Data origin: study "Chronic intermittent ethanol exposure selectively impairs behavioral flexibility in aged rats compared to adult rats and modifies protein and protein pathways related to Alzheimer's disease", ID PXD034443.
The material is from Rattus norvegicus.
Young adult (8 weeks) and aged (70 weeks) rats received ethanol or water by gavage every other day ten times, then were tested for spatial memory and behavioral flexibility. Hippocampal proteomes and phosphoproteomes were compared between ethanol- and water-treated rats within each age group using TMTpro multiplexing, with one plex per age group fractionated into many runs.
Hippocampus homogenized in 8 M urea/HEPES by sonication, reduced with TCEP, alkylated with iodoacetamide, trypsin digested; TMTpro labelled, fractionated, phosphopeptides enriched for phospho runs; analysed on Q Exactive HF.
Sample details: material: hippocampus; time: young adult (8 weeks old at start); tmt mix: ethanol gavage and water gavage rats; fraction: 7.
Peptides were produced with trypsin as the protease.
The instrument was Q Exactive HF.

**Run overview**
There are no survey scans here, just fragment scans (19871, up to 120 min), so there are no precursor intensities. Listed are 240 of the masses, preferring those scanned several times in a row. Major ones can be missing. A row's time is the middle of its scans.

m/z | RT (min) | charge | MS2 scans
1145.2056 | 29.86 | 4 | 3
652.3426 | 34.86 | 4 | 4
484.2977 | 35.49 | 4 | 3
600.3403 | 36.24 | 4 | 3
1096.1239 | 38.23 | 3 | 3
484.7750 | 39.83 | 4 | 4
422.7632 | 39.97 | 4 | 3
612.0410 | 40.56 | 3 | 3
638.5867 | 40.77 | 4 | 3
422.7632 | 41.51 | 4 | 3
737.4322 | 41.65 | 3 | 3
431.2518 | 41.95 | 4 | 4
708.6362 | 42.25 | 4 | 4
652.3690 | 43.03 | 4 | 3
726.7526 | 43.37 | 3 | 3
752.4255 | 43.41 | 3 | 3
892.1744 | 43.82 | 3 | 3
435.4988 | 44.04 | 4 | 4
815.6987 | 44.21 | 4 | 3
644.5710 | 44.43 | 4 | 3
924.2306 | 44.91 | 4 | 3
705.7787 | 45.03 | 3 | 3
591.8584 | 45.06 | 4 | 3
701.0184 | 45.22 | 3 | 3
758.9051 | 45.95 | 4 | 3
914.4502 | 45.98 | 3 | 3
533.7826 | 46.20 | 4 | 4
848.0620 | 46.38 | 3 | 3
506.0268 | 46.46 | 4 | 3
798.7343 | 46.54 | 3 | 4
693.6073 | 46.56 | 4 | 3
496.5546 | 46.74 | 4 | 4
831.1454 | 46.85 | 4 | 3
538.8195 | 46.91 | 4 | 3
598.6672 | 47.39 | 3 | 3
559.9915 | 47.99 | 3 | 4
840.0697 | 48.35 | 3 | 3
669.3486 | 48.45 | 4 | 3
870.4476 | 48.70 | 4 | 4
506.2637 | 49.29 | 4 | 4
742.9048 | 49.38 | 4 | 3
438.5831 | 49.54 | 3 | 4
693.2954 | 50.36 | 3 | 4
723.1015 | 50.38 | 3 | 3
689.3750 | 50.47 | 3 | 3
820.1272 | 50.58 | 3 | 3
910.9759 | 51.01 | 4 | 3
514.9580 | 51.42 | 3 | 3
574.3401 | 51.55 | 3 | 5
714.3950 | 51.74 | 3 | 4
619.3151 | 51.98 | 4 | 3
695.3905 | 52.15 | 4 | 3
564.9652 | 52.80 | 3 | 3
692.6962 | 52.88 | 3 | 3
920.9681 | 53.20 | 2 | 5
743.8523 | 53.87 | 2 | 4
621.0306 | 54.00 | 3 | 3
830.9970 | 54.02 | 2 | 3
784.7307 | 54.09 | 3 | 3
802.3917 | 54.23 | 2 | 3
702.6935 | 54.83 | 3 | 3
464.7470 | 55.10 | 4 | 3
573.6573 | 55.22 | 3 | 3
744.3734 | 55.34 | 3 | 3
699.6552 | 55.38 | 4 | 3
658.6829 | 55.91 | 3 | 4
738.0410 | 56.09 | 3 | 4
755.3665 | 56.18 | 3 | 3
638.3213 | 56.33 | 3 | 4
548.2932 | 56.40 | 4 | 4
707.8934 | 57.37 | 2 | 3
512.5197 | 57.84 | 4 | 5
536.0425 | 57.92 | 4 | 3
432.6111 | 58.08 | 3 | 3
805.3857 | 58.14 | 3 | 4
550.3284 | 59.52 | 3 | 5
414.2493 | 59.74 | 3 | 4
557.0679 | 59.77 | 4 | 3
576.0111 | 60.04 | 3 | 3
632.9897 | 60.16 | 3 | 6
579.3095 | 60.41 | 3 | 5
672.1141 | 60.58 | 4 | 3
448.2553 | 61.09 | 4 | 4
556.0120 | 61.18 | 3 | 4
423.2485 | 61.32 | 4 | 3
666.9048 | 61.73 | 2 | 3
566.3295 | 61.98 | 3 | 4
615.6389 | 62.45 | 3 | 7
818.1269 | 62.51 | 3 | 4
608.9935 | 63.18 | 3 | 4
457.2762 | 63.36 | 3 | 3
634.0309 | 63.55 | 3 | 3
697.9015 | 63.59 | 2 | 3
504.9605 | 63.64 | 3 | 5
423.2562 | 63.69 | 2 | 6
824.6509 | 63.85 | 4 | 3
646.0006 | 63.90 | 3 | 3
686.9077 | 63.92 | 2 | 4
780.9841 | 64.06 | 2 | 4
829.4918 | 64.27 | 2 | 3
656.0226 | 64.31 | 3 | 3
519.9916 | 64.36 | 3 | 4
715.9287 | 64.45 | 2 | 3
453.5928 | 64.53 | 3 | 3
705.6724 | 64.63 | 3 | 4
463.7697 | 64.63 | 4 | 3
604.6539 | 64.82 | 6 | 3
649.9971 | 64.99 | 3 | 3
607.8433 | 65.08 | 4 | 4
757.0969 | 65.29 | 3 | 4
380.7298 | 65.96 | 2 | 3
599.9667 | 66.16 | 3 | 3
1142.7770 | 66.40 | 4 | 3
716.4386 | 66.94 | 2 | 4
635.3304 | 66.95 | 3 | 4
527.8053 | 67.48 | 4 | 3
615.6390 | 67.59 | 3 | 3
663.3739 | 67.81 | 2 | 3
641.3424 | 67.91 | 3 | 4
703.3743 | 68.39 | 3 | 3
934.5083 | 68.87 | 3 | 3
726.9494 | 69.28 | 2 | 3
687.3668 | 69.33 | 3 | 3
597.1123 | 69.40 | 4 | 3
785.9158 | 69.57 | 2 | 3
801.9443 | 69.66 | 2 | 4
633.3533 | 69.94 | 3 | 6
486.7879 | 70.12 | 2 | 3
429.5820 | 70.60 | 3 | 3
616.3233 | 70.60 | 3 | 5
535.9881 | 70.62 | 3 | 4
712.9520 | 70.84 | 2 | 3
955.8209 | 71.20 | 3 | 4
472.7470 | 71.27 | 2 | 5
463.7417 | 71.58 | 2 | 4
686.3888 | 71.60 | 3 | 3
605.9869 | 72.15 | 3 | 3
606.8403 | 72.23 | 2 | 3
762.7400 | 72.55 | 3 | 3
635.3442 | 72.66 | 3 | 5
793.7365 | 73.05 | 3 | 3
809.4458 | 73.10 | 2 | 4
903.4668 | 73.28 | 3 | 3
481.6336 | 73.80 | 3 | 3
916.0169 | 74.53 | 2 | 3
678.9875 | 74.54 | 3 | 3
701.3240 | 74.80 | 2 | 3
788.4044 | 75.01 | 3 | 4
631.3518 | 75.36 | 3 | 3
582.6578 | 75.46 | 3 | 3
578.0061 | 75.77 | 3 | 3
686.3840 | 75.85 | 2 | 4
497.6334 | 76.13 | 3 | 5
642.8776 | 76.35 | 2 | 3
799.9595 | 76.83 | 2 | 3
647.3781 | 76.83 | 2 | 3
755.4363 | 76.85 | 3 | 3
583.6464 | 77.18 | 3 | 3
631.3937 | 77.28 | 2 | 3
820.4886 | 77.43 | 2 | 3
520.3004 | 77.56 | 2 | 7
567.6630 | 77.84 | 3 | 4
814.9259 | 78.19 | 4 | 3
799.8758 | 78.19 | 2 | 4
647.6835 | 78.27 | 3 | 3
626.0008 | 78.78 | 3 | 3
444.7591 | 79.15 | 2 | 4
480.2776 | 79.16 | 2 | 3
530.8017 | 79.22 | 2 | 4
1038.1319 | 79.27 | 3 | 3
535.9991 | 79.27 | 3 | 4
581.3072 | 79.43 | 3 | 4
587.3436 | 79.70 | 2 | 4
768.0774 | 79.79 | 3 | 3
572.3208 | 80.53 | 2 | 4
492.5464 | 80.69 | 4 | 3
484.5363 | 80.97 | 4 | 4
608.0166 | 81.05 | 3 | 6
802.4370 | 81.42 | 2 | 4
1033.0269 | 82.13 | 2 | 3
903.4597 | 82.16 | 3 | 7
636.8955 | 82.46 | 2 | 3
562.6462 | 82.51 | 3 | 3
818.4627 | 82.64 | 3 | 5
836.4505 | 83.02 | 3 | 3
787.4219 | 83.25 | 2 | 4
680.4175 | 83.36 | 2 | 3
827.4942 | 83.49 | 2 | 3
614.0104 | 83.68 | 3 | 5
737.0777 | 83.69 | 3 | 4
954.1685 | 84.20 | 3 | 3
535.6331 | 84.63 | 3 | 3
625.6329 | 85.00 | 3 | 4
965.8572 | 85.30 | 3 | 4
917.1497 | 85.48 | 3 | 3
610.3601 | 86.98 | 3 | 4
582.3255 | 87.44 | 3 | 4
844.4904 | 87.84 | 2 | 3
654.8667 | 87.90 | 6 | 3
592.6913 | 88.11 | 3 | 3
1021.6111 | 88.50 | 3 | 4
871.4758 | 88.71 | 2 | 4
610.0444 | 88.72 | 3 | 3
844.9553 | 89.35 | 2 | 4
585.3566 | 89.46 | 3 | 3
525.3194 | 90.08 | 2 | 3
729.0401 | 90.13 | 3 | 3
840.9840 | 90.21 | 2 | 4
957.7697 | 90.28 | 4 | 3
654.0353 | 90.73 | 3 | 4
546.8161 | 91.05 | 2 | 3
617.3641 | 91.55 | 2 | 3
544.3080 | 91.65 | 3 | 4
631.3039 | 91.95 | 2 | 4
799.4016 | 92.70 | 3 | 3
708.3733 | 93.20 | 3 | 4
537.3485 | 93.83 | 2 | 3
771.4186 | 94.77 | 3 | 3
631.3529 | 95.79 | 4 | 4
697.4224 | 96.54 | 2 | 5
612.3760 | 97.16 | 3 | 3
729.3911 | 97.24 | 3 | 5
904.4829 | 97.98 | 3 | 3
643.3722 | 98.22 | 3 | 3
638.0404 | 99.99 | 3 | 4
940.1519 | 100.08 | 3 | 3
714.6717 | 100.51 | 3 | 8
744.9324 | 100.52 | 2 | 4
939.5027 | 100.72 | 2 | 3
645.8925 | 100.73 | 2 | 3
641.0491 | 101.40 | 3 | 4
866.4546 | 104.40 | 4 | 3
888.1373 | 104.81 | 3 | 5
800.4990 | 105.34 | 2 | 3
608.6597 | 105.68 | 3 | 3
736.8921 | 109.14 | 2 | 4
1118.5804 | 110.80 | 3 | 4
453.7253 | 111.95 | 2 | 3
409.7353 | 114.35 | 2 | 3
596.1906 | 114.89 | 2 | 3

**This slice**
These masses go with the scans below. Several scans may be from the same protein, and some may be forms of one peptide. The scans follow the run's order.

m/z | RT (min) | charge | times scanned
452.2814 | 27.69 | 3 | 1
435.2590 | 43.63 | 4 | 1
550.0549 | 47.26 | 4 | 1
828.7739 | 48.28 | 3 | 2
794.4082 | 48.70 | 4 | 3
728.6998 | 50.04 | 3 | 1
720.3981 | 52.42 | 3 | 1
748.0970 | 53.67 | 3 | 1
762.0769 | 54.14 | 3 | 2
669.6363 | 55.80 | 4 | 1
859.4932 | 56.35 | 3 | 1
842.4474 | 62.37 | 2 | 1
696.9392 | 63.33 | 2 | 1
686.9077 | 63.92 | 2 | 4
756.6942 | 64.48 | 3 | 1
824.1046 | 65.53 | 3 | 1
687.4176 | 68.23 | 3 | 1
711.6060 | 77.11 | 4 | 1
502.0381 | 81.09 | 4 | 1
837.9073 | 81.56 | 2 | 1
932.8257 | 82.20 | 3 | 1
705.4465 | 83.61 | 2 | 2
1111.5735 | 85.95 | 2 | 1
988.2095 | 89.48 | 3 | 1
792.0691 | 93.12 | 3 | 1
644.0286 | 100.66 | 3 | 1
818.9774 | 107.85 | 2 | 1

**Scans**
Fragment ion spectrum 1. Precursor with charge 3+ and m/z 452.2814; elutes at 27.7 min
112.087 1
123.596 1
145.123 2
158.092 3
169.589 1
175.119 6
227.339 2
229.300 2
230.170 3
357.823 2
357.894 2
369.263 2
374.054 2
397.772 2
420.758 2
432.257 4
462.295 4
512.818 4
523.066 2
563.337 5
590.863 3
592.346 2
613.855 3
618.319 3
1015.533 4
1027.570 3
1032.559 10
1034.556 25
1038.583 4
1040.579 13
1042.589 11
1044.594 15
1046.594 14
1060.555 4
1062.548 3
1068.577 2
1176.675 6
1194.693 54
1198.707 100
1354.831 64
Sequence: (tmtpro)-K(tmtpro)GETVGR - 75%
Source protein: Microtubule-associated protein 1A (Map1a, P34926), if the peptide is right
Marked peaks: 112.087 is imm(R-NH3), 158.092 is y1-NH3, 175.119 is y1, 369.263 is b1++, 397.772 is b2++, 432.257 is y4, 462.295 is b3++, 512.818 is b4++, 590.863 is b6++, 618.319 is y6, 1354.831 is p

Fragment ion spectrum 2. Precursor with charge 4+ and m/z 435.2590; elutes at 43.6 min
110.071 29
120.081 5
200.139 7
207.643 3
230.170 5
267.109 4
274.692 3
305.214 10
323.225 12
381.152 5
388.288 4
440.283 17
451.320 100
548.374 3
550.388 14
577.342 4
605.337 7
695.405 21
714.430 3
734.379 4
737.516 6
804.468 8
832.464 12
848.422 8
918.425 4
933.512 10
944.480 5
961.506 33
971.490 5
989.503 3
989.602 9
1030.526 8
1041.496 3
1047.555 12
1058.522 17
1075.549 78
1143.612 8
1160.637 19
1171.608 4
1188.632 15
Sequence: (tmtpro)-NLYHENIVK(tmtpro) - 99%
Source protein: Tyrosine-protein kinase (Jak1, A6JRN2)
Marked peaks: 110.071 is imm(H), 267.109 is int(HE), 305.214 is whole tag, 381.152 is int(HEN), 451.320 is y1, 550.388 is y2, 695.405 is b3, 804.468 is a4, 832.464 is b4, 933.512 is a5, 944.480 is b5-NH3, 961.506 is b5, 1047.555 is a6, 1058.522 is b6-NH3, 1075.549 is b6, 1160.637 is a7, 1171.608 is b7-NH3, 1188.632 is b7

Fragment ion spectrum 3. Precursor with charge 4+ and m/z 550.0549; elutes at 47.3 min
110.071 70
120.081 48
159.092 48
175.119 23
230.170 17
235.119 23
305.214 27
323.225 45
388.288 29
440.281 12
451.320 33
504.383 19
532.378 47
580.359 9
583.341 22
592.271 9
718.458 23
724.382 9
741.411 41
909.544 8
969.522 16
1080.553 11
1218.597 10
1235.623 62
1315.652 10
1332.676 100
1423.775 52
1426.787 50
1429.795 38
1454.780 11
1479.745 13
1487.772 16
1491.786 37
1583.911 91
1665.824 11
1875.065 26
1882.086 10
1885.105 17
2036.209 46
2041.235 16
Sequence: (tmtpro)-KVWFPHELDGQGARPR - 90%
Source protein: Microtubule-associated protein 1A (Map1a, P34926)
Marked peaks: 110.071 is imm(H), 120.081 is imm(F), 159.092 is imm(W), 175.119 is y1, 235.119 is int(PH), 305.214 is whole tag, 504.383 is a2, 532.378 is b2, 592.271 is int(PHELD), 718.458 is b3, 724.382 is y7-NH3, 741.411 is y7, 969.522 is y9, 1080.553 is y10-H2O, 1218.597 is y11-NH3, 1235.623 is y11, 1315.652 is y12-NH3, 1332.676 is y12, 1479.745 is y13, 1665.824 is y14

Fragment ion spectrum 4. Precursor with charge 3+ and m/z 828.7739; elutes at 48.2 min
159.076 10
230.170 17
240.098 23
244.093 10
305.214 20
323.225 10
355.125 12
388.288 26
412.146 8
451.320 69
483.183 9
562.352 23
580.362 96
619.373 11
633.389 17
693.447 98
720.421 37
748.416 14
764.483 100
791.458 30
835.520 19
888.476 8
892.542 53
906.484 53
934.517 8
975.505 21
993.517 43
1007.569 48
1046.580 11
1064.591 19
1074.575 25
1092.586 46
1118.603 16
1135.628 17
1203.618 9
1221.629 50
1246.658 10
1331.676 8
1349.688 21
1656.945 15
Sequence: SAEK(tmtpro)ADSVEQQDGAALEK(tmtpro) - 99%
Source protein: Microtubule-associated protein 1A (Map1a, P34926)
Marked peaks: 159.076 is b2, 244.093 is int(QD), 305.214 is whole tag, 451.320 is y1, 562.352 is y2-H2O, 580.362 is y2, 619.373 is int(K(tmtpro)AD), 633.389 is int(AEK(tmtpro)), 693.447 is y3, 720.421 is b4, 748.416 is int(EK(tmtpro)AD), 764.483 is y4, 791.458 is b5, 835.520 is y5, 888.476 is b6-H2O, 892.542 is y6, 906.484 is b6, 975.505 is b7-H2O, 993.517 is b7, 1007.569 is y7, 1064.591 is a8, 1074.575 is b8-H2O, 1092.586 is b8, 1118.603 is y8-NH3, 1135.628 is y8, 1203.618 is b9-H2O, 1221.629 is b9, 1246.658 is y9-NH3, 1331.676 is b10-H2O, 1349.688 is b10

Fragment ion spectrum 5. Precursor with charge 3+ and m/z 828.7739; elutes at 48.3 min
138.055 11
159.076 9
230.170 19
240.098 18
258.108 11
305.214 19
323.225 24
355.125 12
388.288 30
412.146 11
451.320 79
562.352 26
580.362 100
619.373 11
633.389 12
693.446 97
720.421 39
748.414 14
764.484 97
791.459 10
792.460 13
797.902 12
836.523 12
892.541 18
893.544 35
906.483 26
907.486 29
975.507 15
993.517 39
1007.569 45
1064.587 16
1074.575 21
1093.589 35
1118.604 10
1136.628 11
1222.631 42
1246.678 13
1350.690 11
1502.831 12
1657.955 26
The same precursor as scan 4 and at about the same time. Shared peaks include scan 4's b6, b7, y1, y2, y3, y4, y6 and y7.
Sequence: SAEK(tmtpro)ADSVEQQDGAALEK(tmtpro) - 99%
Source protein: Microtubule-associated protein 1A (Map1a, P34926)
Marked peaks: 159.076 is b2, 240.098 is int(EQ-H2O), 258.108 is int(EQ), 305.214 is whole tag, 451.320 is y1, 562.352 is y2-H2O, 580.362 is y2, 619.373 is int(K(tmtpro)AD), 633.389 is int(AEK(tmtpro)), 693.446 is y3, 720.421 is b4, 748.414 is int(EK(tmtpro)AD), 764.484 is y4, 791.459 is b5, 892.541 is y6, 906.483 is b6, 907.486 is b6 13C, 975.507 is b7-H2O, 993.517 is b7, 1007.569 is y7, 1074.575 is b8-H2O, 1118.604 is y8-NH3

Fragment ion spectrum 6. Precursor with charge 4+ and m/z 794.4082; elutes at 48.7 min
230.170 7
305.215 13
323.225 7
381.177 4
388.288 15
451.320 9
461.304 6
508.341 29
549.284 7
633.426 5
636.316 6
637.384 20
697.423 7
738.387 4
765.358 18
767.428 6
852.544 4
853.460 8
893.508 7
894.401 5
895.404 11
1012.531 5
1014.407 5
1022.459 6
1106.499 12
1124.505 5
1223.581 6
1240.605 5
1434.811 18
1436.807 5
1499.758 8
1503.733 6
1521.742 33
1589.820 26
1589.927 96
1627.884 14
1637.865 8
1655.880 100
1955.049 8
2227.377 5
Sequence: (tmtpro)-EDSEEQTVK(tmtpro)PGPEEGTSEEGK(tmtpro) - 90%
Source protein: Microtubule-associated protein 1A (Map1a, P34926)
Marked peaks: 305.215 is whole tag, 381.177 is int(PGPE), 451.320 is y1, 508.341 is y2, 549.284 is b2, 633.426 is int(TVK(tmtpro)), 636.316 is b3, 637.384 is y3, 765.358 is b4, 853.460 is y5, 894.401 is b5, 1022.459 is b6, 1637.865 is b9-NH3

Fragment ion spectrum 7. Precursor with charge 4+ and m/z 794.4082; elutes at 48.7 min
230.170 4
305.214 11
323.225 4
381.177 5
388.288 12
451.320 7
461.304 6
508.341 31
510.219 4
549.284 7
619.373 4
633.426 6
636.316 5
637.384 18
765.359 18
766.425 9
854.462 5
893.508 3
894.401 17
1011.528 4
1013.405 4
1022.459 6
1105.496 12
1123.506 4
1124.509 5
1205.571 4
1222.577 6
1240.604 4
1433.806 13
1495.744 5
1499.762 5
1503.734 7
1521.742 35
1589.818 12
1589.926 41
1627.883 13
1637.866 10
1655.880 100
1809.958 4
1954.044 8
Same precursor as scan 6 and at about the same time. The peaks in common include that scan's b2, b3, b4, b5, b6, y1, y2 and y3.
Sequence: (tmtpro)-EDSEEQTVK(tmtpro)PGPEEGTSEEGK(tmtpro) - 99%
Source protein: Microtubule-associated protein 1A (Map1a, P34926)
Marked peaks: 305.214 is whole tag, 381.177 is int(PGPE), 451.320 is y1, 508.341 is y2, 510.219 is int(PGPEE), 549.284 is b2, 619.373 is y3-H2O, 633.426 is int(TVK(tmtpro)), 636.316 is b3, 637.384 is y3, 765.359 is b4, 766.425 is y4, 894.401 is b5, 1011.528 is y7, 1022.459 is b6, 1105.496 is b7-H2O, 1123.506 is b7, 1124.509 is b7 13C, 1222.577 is b8

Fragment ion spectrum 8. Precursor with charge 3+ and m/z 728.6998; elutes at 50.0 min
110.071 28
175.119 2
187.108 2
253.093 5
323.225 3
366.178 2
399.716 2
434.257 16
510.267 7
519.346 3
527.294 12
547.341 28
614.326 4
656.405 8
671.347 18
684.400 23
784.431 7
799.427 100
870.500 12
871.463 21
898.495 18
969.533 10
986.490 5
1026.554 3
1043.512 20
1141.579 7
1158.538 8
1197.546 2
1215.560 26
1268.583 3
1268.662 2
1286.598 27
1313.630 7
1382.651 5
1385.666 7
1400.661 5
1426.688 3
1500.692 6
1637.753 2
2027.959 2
Sequence: (tmtpro)-EIHDVAGDGDSLGSPGPTR - 99%
Source protein: Centrosomal protein 170B (Cep170b, D4A1G8)
Marked peaks: 110.071 is imm(H), 175.119 is y1, 253.093 is int(HD), 366.178 is int(IHD), 434.257 is b1, 510.267 is y5-NH3, 519.346 is a2, 527.294 is y5, 547.341 is b2, 614.326 is y6, 656.405 is a3, 671.347 is y7, 684.400 is b3, 784.431 is y8, 799.427 is b4, 870.500 is a5, 871.463 is y9, 898.495 is b5, 969.533 is b6, 986.490 is y10, 1026.554 is b7, 1043.512 is y11, 1141.579 is b8, 1158.538 is y12, 1197.546 is y13-H2O, 1215.560 is y13, 1268.583 is y14-H2O, 1286.598 is y14, 1313.630 is b10, 1382.651 is b11-H2O, 1385.666 is y15, 1400.661 is b11, 1500.692 is y16, 1637.753 is y17

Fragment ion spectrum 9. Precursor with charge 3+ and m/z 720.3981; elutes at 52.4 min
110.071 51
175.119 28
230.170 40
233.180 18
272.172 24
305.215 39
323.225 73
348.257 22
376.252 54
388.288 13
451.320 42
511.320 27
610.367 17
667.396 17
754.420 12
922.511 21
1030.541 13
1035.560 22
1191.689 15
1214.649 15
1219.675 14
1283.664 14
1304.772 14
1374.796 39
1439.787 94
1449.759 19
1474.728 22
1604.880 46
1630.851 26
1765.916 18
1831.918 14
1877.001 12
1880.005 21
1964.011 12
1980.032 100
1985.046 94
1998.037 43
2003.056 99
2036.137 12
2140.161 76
Sequence: no peptide assigned

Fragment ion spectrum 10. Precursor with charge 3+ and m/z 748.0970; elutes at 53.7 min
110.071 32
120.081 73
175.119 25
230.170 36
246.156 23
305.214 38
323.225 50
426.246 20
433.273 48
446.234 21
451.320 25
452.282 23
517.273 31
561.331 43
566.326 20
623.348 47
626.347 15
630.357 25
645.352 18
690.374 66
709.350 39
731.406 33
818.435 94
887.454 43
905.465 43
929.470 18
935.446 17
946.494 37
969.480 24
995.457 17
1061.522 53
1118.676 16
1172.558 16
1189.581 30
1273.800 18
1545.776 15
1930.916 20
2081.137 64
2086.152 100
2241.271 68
Sequence: (tmtpro)-SSFVEDK(tmtpro)TTTSK(tmtpro) - 90%
Source protein: Microtubule-associated protein 1A (Map1a, P34926)
Marked peaks: 120.081 is imm(F), 305.214 is whole tag, 451.320 is y1, 626.347 is b3, 969.480 is b6, 1273.800 is y6
Probably co-isolated: (tmtpro)-QQEQSFQDQSTLAAEAR, 3+, precursor 747.71. Ions: 175.119 is y1, 246.156 is y2, 446.234 is y4, 517.273 is y5, 561.331 is b2, 630.357 is y6, 690.374 is b3, 731.406 is y7, 818.435 is b4, 905.465 is b5, 946.494 is y9, 1061.522 is y10, 1189.581 is y11

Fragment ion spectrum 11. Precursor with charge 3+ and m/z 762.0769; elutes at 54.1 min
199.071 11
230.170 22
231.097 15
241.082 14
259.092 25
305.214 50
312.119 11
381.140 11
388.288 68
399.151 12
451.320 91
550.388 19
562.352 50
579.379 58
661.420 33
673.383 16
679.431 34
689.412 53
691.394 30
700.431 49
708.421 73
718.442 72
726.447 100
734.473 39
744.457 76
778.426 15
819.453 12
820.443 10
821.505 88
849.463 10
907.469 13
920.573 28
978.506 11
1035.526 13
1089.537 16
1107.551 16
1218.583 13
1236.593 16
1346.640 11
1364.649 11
Sequence: EEASEEK(tmtpro)EQVLEQK(tmtpro) - 99%
Source protein: Microtubule-associated protein 1A (Map1a, P34926)
Marked peaks: 231.097 is a2, 241.082 is b2-H2O, 259.092 is b2, 305.214 is whole tag, 312.119 is b3-H2O, 399.151 is b4-H2O, 451.320 is y1, 562.352 is y2-NH3, 579.379 is y2, 691.394 is y3-NH3, 708.421 is y3, 778.426 is int(SEEK(tmtpro)), 819.453 is int(EK(tmtpro)EQ), 821.505 is y4, 920.573 is y5, 1089.537 is b7-H2O, 1107.551 is b7, 1218.583 is b8-H2O, 1236.593 is b8, 1346.640 is b9-H2O, 1364.649 is b9

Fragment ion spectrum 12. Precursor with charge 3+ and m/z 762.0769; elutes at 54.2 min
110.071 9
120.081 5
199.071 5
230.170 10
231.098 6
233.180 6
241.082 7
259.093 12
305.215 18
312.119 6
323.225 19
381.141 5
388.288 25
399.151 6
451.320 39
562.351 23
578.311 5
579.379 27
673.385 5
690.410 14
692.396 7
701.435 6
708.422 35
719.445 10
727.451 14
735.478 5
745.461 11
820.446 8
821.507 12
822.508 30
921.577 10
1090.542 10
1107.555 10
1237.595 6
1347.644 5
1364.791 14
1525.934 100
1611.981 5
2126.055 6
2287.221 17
Same precursor as scan 11 and at about the same time. Recurring here: that scan's b2, b7, y1, y2, y3 and y4.
Sequence: EEASEEK(tmtpro)EQVLEQK(tmtpro) - 90%
Source protein: Microtubule-associated protein 1A (Map1a, P34926)
Marked peaks: 231.098 is a2, 241.082 is b2-H2O, 259.093 is b2, 305.215 is whole tag, 312.119 is b3-H2O, 399.151 is b4-H2O, 451.320 is y1, 562.351 is y2-NH3, 579.379 is y2, 690.410 is y3-H2O, 708.422 is y3, 821.507 is y4, 1107.555 is b7

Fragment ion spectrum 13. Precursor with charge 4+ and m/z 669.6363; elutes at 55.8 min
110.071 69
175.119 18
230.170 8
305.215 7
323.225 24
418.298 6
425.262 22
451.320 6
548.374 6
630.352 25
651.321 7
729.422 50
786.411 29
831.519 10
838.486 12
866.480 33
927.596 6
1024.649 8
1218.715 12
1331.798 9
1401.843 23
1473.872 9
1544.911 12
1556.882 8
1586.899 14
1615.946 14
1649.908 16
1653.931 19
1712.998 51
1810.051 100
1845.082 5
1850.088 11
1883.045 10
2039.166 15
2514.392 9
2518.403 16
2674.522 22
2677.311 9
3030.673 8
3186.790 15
Sequence: (tmtpro)-GGPNVHPPAAAAIK(tmtpro)PSADQIR - 99%
Source protein: PHD finger protein 3 (Phf3, D3ZKI5)
Marked peaks: 110.071 is imm(H), 175.119 is y1, 305.215 is whole tag, 630.352 is b4, 729.422 is b5, 786.411 is y7, 838.486 is a6, 866.480 is b6, 1218.715 is y8, 1331.798 is y9, 1473.872 is y11, 1544.911 is y12, 1615.946 is y13, 1712.998 is y14, 1810.051 is y15

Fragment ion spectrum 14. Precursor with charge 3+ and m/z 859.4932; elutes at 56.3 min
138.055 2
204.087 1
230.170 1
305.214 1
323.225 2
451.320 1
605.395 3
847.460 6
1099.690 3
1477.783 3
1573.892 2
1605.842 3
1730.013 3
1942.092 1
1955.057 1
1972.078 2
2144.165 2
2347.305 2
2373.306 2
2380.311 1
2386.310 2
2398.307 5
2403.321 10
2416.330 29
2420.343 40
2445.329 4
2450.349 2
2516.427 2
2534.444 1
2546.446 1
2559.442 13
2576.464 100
Sequence: (tmtpro)-SSRPDTLLSSEQPLRPGK(tmtpro) - 90%
Source protein: Microtubule-associated protein 1A (Map1a, P34926)
Marked peaks: 305.214 is whole tag, 451.320 is y1, 605.395 is y3, 847.460 is b5, 1099.690 is y7, 1477.783 is b11, 1605.842 is b12, 1730.013 is y13, 1942.092 is y15, 1955.057 is b15-NH3, 1972.078 is b15, 2576.464 is p

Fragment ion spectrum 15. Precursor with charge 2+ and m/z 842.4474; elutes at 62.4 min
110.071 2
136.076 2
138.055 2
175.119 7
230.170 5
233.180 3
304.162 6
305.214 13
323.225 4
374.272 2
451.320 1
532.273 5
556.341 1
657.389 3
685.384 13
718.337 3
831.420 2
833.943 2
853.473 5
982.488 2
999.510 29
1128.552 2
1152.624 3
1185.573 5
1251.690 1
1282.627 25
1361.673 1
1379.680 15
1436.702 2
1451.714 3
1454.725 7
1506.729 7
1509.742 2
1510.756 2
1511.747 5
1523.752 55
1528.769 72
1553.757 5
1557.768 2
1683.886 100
Sequence: (tmtpro)-PPGEPALGEVEER - 99%
Source protein: Microtubule-associated protein 1A (Map1a, P34926)
Marked peaks: 175.119 is y1, 304.162 is y2, 305.214 is whole tag, 374.272 is a1, 532.273 is y4, 556.341 is b3, 657.389 is a4, 685.384 is b4, 718.337 is y6, 831.420 is y7, 853.473 is b6, 982.488 is y9-NH3, 999.510 is y9, 1128.552 is y10, 1152.624 is b9, 1185.573 is y11, 1251.690 is b10, 1282.627 is y12, 1683.886 is p

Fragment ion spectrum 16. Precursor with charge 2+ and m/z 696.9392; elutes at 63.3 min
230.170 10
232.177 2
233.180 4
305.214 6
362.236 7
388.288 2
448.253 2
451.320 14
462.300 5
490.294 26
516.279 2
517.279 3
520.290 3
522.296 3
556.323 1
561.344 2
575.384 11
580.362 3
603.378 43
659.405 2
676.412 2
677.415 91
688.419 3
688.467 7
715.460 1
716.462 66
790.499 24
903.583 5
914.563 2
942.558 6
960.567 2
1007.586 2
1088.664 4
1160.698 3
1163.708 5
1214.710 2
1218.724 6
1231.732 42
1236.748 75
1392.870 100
Sequence: (tmtpro)-GQILPEK(tmtpro) - 99%
Source protein: Microtubule-associated protein 1A (Map1a, P34926)
Marked peaks: 305.214 is whole tag, 362.236 is b1, 451.320 is y1, 462.300 is a2, 490.294 is b2, 575.384 is a3, 580.362 is y2, 603.378 is b3, 659.405 is y3-H2O, 677.415 is y3, 688.419 is p-NH3++, 688.467 is a4, 716.462 is b4, 790.499 is y4, 903.583 is y5, 914.563 is a6, 942.558 is b6, 1392.870 is p

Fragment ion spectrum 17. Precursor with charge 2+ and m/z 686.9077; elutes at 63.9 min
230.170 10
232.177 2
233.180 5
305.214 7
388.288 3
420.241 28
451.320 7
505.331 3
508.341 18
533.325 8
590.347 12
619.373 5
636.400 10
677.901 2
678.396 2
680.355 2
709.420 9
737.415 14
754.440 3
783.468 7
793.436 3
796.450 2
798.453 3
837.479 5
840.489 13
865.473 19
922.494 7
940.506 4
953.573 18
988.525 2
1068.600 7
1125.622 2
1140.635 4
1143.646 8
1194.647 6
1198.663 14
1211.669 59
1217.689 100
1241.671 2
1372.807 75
Sequence: (tmtpro)-DLGFQGK(tmtpro) - 99%
Source protein: Microtubule-associated protein 1A (Map1a, P34926)
Marked peaks: 305.214 is whole tag, 420.241 is b1, 451.320 is y1, 505.331 is a2, 508.341 is y2, 533.325 is b2, 590.347 is b3, 619.373 is y3-NH3, 636.400 is y3, 677.901 is p-H2O++, 678.396 is p-NH3++, 709.420 is a4, 737.415 is b4, 783.468 is y4, 837.479 is a5, 840.489 is y5, 865.473 is b5, 922.494 is b6, 953.573 is y6, 1372.807 is p

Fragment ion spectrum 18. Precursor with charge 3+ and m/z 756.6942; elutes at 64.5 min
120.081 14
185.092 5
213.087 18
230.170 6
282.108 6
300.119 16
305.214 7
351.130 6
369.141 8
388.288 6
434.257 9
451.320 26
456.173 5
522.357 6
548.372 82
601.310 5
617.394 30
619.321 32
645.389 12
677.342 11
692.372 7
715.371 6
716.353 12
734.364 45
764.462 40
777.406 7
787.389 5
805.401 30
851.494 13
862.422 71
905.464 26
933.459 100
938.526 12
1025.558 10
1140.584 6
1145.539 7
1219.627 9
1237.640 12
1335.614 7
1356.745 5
Sequence: (tmtpro)-EGEGGAGAPDSSSFS(ph)PK(tmtpro) - 99%
Source protein: Microtubule-associated protein 1A (Map1a, P34926)
Marked peaks: 120.081 is imm(F), 185.092 is int(PD-CO), 213.087 is int(PD), 282.108 is int(PDS-H2O), 300.119 is int(PDS), 305.214 is whole tag, 434.257 is b1, 451.320 is y1, 548.372 is y2, 617.394 is y3-H3PO4, 619.321 is y9-H3PO4++, 677.342 is b4, 715.371 is y3, 716.353 is b5-H2O, 734.364 is b5, 764.462 is y4-H3PO4, 777.406 is a6, 787.389 is b6-H2O, 805.401 is b6, 851.494 is y5-H3PO4, 862.422 is b7, 905.464 is a8, 933.459 is b8, 938.526 is y6-H3PO4, 1025.558 is y7-H3PO4, 1140.584 is y8-H3PO4, 1145.539 is b10, 1237.640 is y9-H3PO4, 1335.614 is y9

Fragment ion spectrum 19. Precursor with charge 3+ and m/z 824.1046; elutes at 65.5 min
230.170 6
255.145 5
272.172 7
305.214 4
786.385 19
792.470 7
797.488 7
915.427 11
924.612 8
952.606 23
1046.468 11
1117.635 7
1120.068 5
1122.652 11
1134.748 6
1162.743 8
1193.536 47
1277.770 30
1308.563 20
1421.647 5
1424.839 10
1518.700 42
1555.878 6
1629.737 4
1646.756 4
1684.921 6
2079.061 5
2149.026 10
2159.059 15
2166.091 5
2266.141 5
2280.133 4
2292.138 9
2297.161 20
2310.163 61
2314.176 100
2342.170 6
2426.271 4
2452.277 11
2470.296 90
Sequence: (tmtpro)-SK(tmtpro)QPLDFMEGNQNTPR - 99%
Source protein: Inactive phospholipase C-like protein 1 (Plcl1, Q62688)
Marked peaks: 255.145 is y2-NH3, 272.172 is y2, 305.214 is whole tag, 786.385 is y7, 915.427 is y8, 924.612 is a3, 952.606 is b3, 1046.468 is y9, 1134.748 is a5, 1162.743 is b5, 1193.536 is y10, 1277.770 is b6, 1308.563 is y11, 1421.647 is y12, 1424.839 is b7, 1518.700 is y13, 1555.878 is b8, 1629.737 is y14-NH3, 1646.756 is y14, 1684.921 is b9, 2079.061 is y15, 2470.296 is p

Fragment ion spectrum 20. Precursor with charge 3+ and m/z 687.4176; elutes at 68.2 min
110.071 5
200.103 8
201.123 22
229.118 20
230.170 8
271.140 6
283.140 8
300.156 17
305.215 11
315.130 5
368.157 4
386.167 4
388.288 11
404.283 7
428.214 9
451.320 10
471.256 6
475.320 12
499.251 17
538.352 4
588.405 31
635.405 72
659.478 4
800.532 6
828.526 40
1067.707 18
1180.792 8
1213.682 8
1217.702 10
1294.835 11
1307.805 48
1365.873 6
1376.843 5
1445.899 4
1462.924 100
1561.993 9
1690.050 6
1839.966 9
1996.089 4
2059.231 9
Sequence: DLAAGAVPANLK(tmtpro)PSK(tmtpro) - 99%
Source protein: Microtubule-associated protein 1A (Map1a, P34926)
Marked peaks: 200.103 is int(AAG), 201.123 is a2, 229.118 is b2, 271.140 is int(AAGA), 283.140 is int(PAN), 300.156 is b3, 305.215 is whole tag, 428.214 is b5, 451.320 is y1, 471.256 is a6, 499.251 is b6, 538.352 is y2, 635.405 is y3, 828.526 is int(PANLK(tmtpro)), 1067.707 is y4, 1180.792 is y5, 1294.835 is y6, 1365.873 is y7, 1445.899 is y8-NH3, 1462.924 is y8, 1561.993 is y9, 1690.050 is y11

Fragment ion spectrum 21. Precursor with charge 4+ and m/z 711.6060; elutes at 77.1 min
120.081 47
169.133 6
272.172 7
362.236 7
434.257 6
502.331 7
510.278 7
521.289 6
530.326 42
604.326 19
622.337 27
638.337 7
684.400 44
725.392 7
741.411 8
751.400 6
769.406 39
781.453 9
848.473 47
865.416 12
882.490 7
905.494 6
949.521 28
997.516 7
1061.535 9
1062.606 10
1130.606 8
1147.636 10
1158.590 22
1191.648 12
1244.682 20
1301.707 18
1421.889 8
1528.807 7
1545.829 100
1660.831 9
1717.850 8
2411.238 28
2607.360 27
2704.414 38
Sequence: (tmtpro)-ESTFLDEGPDEQEITPLQHTPR - 99%
Source protein: Microtubule-associated protein 1A (Map1a, P34926)
Marked peaks: 120.081 is imm(F), 272.172 is y2, 434.257 is b1, 510.278 is y4, 521.289 is b2, 604.326 is b3-H2O, 622.337 is b3, 638.337 is y5, 741.411 is a4, 751.400 is b4-H2O, 769.406 is b4, 848.473 is y7, 882.490 is b5, 949.521 is y8, 997.516 is b6, 1062.606 is y9, 1191.648 is y10, 1301.707 is y11-H2O, 1660.831 is y14, 1717.850 is y15

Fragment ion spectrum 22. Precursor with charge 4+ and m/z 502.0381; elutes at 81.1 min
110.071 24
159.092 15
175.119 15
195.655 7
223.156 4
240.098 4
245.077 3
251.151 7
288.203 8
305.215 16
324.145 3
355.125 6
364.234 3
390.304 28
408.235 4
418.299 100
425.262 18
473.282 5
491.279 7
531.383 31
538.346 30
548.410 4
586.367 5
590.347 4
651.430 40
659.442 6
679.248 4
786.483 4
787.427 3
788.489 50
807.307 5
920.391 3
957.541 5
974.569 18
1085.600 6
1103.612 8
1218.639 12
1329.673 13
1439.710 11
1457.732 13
Sequence: (tmtpro)-IIQQDEWHLLHLR - 99%
Source protein: Transmembrane protein 178A (Tmem178a, Q68FV0)
Marked peaks: 110.071 is imm(H), 159.092 is imm(W), 175.119 is y1, 223.156 is int(HL-CO), 245.077 is int(DE), 251.151 is int(HL), 288.203 is y2, 305.215 is whole tag, 324.145 is int(WH), 364.234 is int(HLL), 390.304 is a1, 408.235 is y3-NH3, 418.299 is b1, 425.262 is y3, 531.383 is b2, 538.346 is y4, 651.430 is y5, 659.442 is b3, 788.489 is y6, 957.541 is y7-NH3, 974.569 is y7, 1085.600 is y8-H2O, 1103.612 is y8, 1218.639 is y9, 1329.673 is y10-NH3, 1457.732 is y11-NH3

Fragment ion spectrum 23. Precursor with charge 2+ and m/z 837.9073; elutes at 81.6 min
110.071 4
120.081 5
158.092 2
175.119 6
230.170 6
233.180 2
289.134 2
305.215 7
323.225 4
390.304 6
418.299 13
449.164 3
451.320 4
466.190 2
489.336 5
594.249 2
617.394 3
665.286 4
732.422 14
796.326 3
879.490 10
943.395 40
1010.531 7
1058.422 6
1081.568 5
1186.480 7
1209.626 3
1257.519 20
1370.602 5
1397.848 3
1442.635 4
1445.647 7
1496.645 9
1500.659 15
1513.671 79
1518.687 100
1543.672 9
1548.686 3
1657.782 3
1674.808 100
Sequence: (tmtpro)-LAQDFMAQC(cam)MR - 99%
Source protein: Centrosomal protein 170B (Cep170b, D4A1G8)
Marked peaks: 120.081 is imm(F), 158.092 is y1-NH3, 175.119 is y1, 289.134 is y2-NH3, 305.215 is whole tag, 390.304 is a1, 418.299 is b1, 449.164 is y3-NH3, 466.190 is y3, 489.336 is b2, 594.249 is y4, 617.394 is b3, 665.286 is y5, 732.422 is b4, 796.326 is y6, 879.490 is b5, 943.395 is y7, 1010.531 is b6, 1058.422 is y8, 1081.568 is b7, 1186.480 is y9, 1209.626 is b8, 1257.519 is y10, 1674.808 is p

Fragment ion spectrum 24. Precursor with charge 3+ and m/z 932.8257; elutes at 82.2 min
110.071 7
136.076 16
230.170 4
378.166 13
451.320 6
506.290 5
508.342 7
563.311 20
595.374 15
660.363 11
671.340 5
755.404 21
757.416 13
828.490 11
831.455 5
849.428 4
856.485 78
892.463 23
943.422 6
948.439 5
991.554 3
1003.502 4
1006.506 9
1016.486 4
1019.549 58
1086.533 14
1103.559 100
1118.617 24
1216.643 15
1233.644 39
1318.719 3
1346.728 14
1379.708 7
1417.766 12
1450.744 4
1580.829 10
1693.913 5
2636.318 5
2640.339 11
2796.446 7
Sequence: (tmtpro)-GGSGPPVYVDLAYIPNHC(cam)SGK(tmtpro) - 99%
Source protein: Microtubule-associated protein 1A (Map1a, P34926)
Marked peaks: 110.071 is imm(H), 136.076 is imm(Y), 378.166 is int(YVD), 451.320 is y1, 506.290 is b3, 508.342 is y2, 563.311 is b4, 595.374 is y3, 660.363 is b5, 671.340 is int(PPVYVD), 755.404 is y4, 757.416 is b6, 828.490 is a7, 856.485 is b7, 892.463 is y5, 991.554 is a8, 1006.506 is y6, 1019.549 is b8, 1086.533 is y7-NH3, 1103.559 is y7, 1118.617 is b9, 1216.643 is y8, 1233.644 is b10, 1346.728 is b11, 1379.708 is y9, 1417.766 is b12, 1450.744 is y10, 1580.829 is b13, 1693.913 is b14

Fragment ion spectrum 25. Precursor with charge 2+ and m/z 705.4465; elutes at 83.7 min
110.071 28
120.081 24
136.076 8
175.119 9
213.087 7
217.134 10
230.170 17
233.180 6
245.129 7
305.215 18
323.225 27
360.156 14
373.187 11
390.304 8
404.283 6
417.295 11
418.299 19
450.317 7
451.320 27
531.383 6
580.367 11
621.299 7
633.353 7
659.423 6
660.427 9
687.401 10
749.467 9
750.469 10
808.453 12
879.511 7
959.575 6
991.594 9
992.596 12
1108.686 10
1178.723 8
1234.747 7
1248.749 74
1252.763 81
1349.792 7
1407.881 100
Sequence: (tmtpro)-ILEGLEK(tmtpro) - 95% / (tmtpro)-LLEGIEK(tmtpro) - 5%
Source protein: Microtubule-associated protein 1A (Map1a, P34926) (or a close relative)
Marked peaks for the leading candidate: 305.215 is whole tag, 390.304 is a1, 418.299 is b1, 451.320 is y1, 531.383 is b2, 580.367 is y2, 660.427 is b3, 750.469 is y4, 879.511 is y5, 959.575 is b6, 992.596 is y6

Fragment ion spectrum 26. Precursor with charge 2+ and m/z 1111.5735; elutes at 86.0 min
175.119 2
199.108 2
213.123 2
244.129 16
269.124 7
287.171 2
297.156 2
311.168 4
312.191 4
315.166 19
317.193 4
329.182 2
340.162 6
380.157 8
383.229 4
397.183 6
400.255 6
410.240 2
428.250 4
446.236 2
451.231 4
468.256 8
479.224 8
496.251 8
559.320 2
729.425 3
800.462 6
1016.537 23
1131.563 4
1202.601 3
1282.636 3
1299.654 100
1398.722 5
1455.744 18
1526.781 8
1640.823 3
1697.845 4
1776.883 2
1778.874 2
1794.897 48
Sequence: SGVALPGNAGVPADSEAGLLEAAR - 99%
Source protein: Inactive phospholipase C-like protein 1 (Plcl1, Q62688)
Marked peaks: 175.119 is y1, 244.129 is b3, 269.124 is int(PGN), 287.171 is a4, 297.156 is b4-H2O, 315.166 is b4, 317.193 is y3, 340.162 is int(PGNA), 397.183 is int(PGNAG), 400.255 is a5, 410.240 is b5-H2O, 428.250 is b5, 446.236 is y4, 496.251 is int(PGNAGV), 559.320 is y5, 729.425 is y7, 800.462 is y8, 1016.537 is y10, 1131.563 is y11, 1202.601 is y12, 1282.636 is y13-NH3, 1299.654 is y13, 1398.722 is y14, 1455.744 is y15, 1526.781 is y16, 1640.823 is y17, 1697.845 is y18, 1794.897 is y19

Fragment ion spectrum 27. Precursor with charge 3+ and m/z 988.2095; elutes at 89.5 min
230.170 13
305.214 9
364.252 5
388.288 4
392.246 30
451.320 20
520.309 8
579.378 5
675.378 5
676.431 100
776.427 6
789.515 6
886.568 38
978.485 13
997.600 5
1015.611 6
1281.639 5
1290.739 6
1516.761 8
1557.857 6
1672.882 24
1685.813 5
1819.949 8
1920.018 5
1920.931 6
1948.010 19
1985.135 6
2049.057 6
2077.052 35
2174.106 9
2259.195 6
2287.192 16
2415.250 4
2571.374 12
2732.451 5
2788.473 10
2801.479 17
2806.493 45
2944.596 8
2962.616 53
Sequence: (tmtpro)-SPWTSDFK(tmtpro)DFQEPLPQK(tmtpro) - 99%
Source protein: Microtubule-associated protein 1A (Map1a, P34926)
Marked peaks: 305.214 is whole tag, 364.252 is a1, 392.246 is b1, 451.320 is y1, 579.378 is y2, 675.378 is b3, 676.431 is y3, 776.427 is b4, 789.515 is y4, 886.568 is y5, 978.485 is b6, 997.600 is y6-H2O, 1015.611 is y6, 1290.739 is y8, 1557.857 is b8, 1672.882 is b9, 1819.949 is b10, 1920.018 is a11, 1948.010 is b11, 1985.135 is y11, 2049.057 is a12, 2077.052 is b12, 2174.106 is b13, 2259.195 is a14, 2287.192 is b14, 2571.374 is y16, 2962.616 is p

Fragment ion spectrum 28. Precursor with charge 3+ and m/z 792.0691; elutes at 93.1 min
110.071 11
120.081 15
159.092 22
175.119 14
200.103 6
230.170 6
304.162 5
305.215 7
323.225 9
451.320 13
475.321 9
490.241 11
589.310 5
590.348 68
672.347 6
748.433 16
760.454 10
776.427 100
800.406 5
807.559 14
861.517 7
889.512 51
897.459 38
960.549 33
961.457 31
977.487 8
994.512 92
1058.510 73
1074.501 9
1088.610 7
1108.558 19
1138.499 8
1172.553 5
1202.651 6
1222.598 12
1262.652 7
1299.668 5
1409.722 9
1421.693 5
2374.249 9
Sequence: (tmtpro)-VADWLAQNNPPQM(ox)VWER - 99%
Source protein: Centrosomal protein 170 (Cep170, A0A0G2K315)
Marked peaks: 159.092 is imm(W), 175.119 is y1, 200.103 is int(AQ), 304.162 is y2, 305.215 is whole tag, 475.321 is b2, 490.241 is y3, 589.310 is y4, 590.348 is b3, 672.347 is y5-CH4SO, 748.433 is a4, 776.427 is b4, 800.406 is y6-CH4SO, 861.517 is a5, 889.512 is b5, 897.459 is y7-CH4SO, 960.549 is b6, 961.457 is y7, 994.512 is y8-CH4SO, 1058.510 is y8, 1088.610 is b7, 1108.558 is y9-CH4SO, 1172.553 is y9, 1202.651 is b8, 1222.598 is y10-CH4SO, 1299.668 is b9-NH3, 1421.693 is y12-CH4SO

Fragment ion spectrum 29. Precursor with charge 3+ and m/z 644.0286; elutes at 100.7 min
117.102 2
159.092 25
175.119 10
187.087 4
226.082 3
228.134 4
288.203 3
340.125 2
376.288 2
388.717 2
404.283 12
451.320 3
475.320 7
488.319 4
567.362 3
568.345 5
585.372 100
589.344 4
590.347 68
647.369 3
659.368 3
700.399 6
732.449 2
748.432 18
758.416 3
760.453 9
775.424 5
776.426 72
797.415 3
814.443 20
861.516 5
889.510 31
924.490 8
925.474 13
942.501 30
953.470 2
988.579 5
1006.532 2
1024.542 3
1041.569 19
Sequence: (tmtpro)-VADWLVQNDPSLLR - 99%
Source protein: Centrosomal protein 170B (Cep170b, D4A1G8)
Marked peaks: 159.092 is imm(W), 175.119 is y1, 228.134 is int(VQ), 288.203 is y2, 376.288 is a1, 404.283 is b1, 475.320 is b2, 488.319 is y4, 567.362 is y5-H2O, 568.345 is y5-NH3, 585.372 is y5, 590.347 is b3, 700.399 is y6, 748.432 is a4, 758.416 is b4-H2O, 776.426 is b4, 797.415 is y7-NH3, 814.443 is y7, 861.516 is a5, 889.510 is b5, 924.490 is y8-H2O, 925.474 is y8-NH3, 942.501 is y8, 988.579 is b6, 1024.542 is y9-NH3, 1041.569 is y9

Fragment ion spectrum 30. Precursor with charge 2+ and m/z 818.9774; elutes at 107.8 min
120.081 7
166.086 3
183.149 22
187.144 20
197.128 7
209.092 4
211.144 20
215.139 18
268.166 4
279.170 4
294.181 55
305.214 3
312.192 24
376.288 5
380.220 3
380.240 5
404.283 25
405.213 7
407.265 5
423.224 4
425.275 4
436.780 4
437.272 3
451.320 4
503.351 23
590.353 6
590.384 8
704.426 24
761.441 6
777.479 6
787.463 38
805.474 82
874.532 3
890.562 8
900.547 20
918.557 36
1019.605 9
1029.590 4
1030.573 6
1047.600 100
Sequence: (tmtpro)-VVSNTIEPLTLF - 99%
Source protein: Microtubule-associated protein 1A (Map1a, P34926)
Marked peaks: 120.081 is imm(F), 166.086 is y1, 183.149 is int(PL-CO), 187.144 is int(TI-CO), 197.128 is int(TI-H2O), 211.144 is int(PL), 215.139 is int(TI), 279.170 is y2, 294.181 is int(PLT-H2O), 305.214 is whole tag, 312.192 is int(PLT), 376.288 is a1, 380.220 is y3, 404.283 is b1, 425.275 is int(PLTL), 503.351 is b2, 590.353 is y5, 590.384 is b3, 704.426 is b4, 777.479 is a5, 787.463 is b5-H2O, 805.474 is b5, 890.562 is a6, 900.547 is b6-H2O, 918.557 is b6, 1019.605 is a7, 1029.590 is b7-H2O, 1030.573 is b7-NH3, 1047.600 is b7

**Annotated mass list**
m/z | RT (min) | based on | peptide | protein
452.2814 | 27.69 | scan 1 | (tmtpro)-K(tmtpro)GETVGR (uncertain) | Map1a, if the peptide is right
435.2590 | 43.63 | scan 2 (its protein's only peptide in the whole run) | (tmtpro)-NLYHENIVK(tmtpro) | Jak1 (rests on one peptide)
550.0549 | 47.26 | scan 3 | (tmtpro)-KVWFPHELDGQGARPR | Map1a
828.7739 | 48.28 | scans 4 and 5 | SAEK(tmtpro)ADSVEQQDGAALEK(tmtpro) | Map1a
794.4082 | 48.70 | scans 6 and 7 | (tmtpro)-EDSEEQTVK(tmtpro)PGPEEGTSEEGK(tmtpro) | Map1a
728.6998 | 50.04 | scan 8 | (tmtpro)-EIHDVAGDGDSLGSPGPTR | Cep170b
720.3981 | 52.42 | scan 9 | unassigned | -
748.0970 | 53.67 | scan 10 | (tmtpro)-SSFVEDK(tmtpro)TTTSK(tmtpro) | Map1a
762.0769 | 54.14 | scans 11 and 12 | EEASEEK(tmtpro)EQVLEQK(tmtpro) | Map1a
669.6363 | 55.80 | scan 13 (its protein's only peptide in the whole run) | (tmtpro)-GGPNVHPPAAAAIK(tmtpro)PSADQIR | Phf3 (rests on one peptide)
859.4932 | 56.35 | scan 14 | (tmtpro)-SSRPDTLLSSEQPLRPGK(tmtpro) | Map1a
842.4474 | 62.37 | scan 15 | (tmtpro)-PPGEPALGEVEER | Map1a
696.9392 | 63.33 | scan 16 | (tmtpro)-GQILPEK(tmtpro) | Map1a
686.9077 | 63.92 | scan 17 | (tmtpro)-DLGFQGK(tmtpro) | Map1a
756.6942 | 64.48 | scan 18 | (tmtpro)-EGEGGAGAPDSSSFS(ph)PK(tmtpro) | Map1a
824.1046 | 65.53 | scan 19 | (tmtpro)-SK(tmtpro)QPLDFMEGNQNTPR | Plcl1
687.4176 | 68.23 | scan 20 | DLAAGAVPANLK(tmtpro)PSK(tmtpro) | Map1a
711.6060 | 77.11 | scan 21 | (tmtpro)-ESTFLDEGPDEQEITPLQHTPR | Map1a
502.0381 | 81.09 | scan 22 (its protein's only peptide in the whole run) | (tmtpro)-IIQQDEWHLLHLR | Tmem178a (rests on one peptide)
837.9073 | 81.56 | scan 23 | (tmtpro)-LAQDFMAQC(cam)MR | Cep170b
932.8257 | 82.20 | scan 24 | (tmtpro)-GGSGPPVYVDLAYIPNHC(cam)SGK(tmtpro) | Map1a
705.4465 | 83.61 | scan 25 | (tmtpro)-ILEGLEK(tmtpro) | Map1a (or a close relative)
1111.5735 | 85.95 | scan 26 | SGVALPGNAGVPADSEAGLLEAAR | Plcl1
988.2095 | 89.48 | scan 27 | (tmtpro)-SPWTSDFK(tmtpro)DFQEPLPQK(tmtpro) | Map1a
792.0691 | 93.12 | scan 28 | (tmtpro)-VADWLAQNNPPQM(ox)VWER | Cep170
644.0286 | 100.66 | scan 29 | (tmtpro)-VADWLVQNDPSLLR | Cep170b
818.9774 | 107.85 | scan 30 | (tmtpro)-VVSNTIEPLTLF | Map1a

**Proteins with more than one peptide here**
- Scans 3, 4, 5, 6, 7, 10, 11, 12, 14, 15, 16, 17, 18, 20, 21, 24, 25, 27 and 30: 16 peptides of Microtubule-associated protein 1A (Map1a, P34926). These scans cover residues 179-190, 276-282, 298-312, 701-707, 965-977, 1035-1055, 1339-1345, 1501-1514, 1549-1560, 1568-1585, 1672-1687, 1693-1731, 1883-1899, 2375-2392 and 2656-2676 of its 2774 residues. 1 of the peptides could also come from a close relative. Scan 1 may belong here too.
- Scans 8, 23 and 29: 3 peptides of Centrosomal protein 170B (Cep170b, D4A1G8). These scans cover residues 314-327, 497-507 and 1328-1346 of its 1575 residues.
- Scans 19 and 26: 2 peptides of Inactive phospholipase C-like protein 1 (Plcl1, Q62688). These scans cover residues 48-71 and 226-241 of its 1096 residues.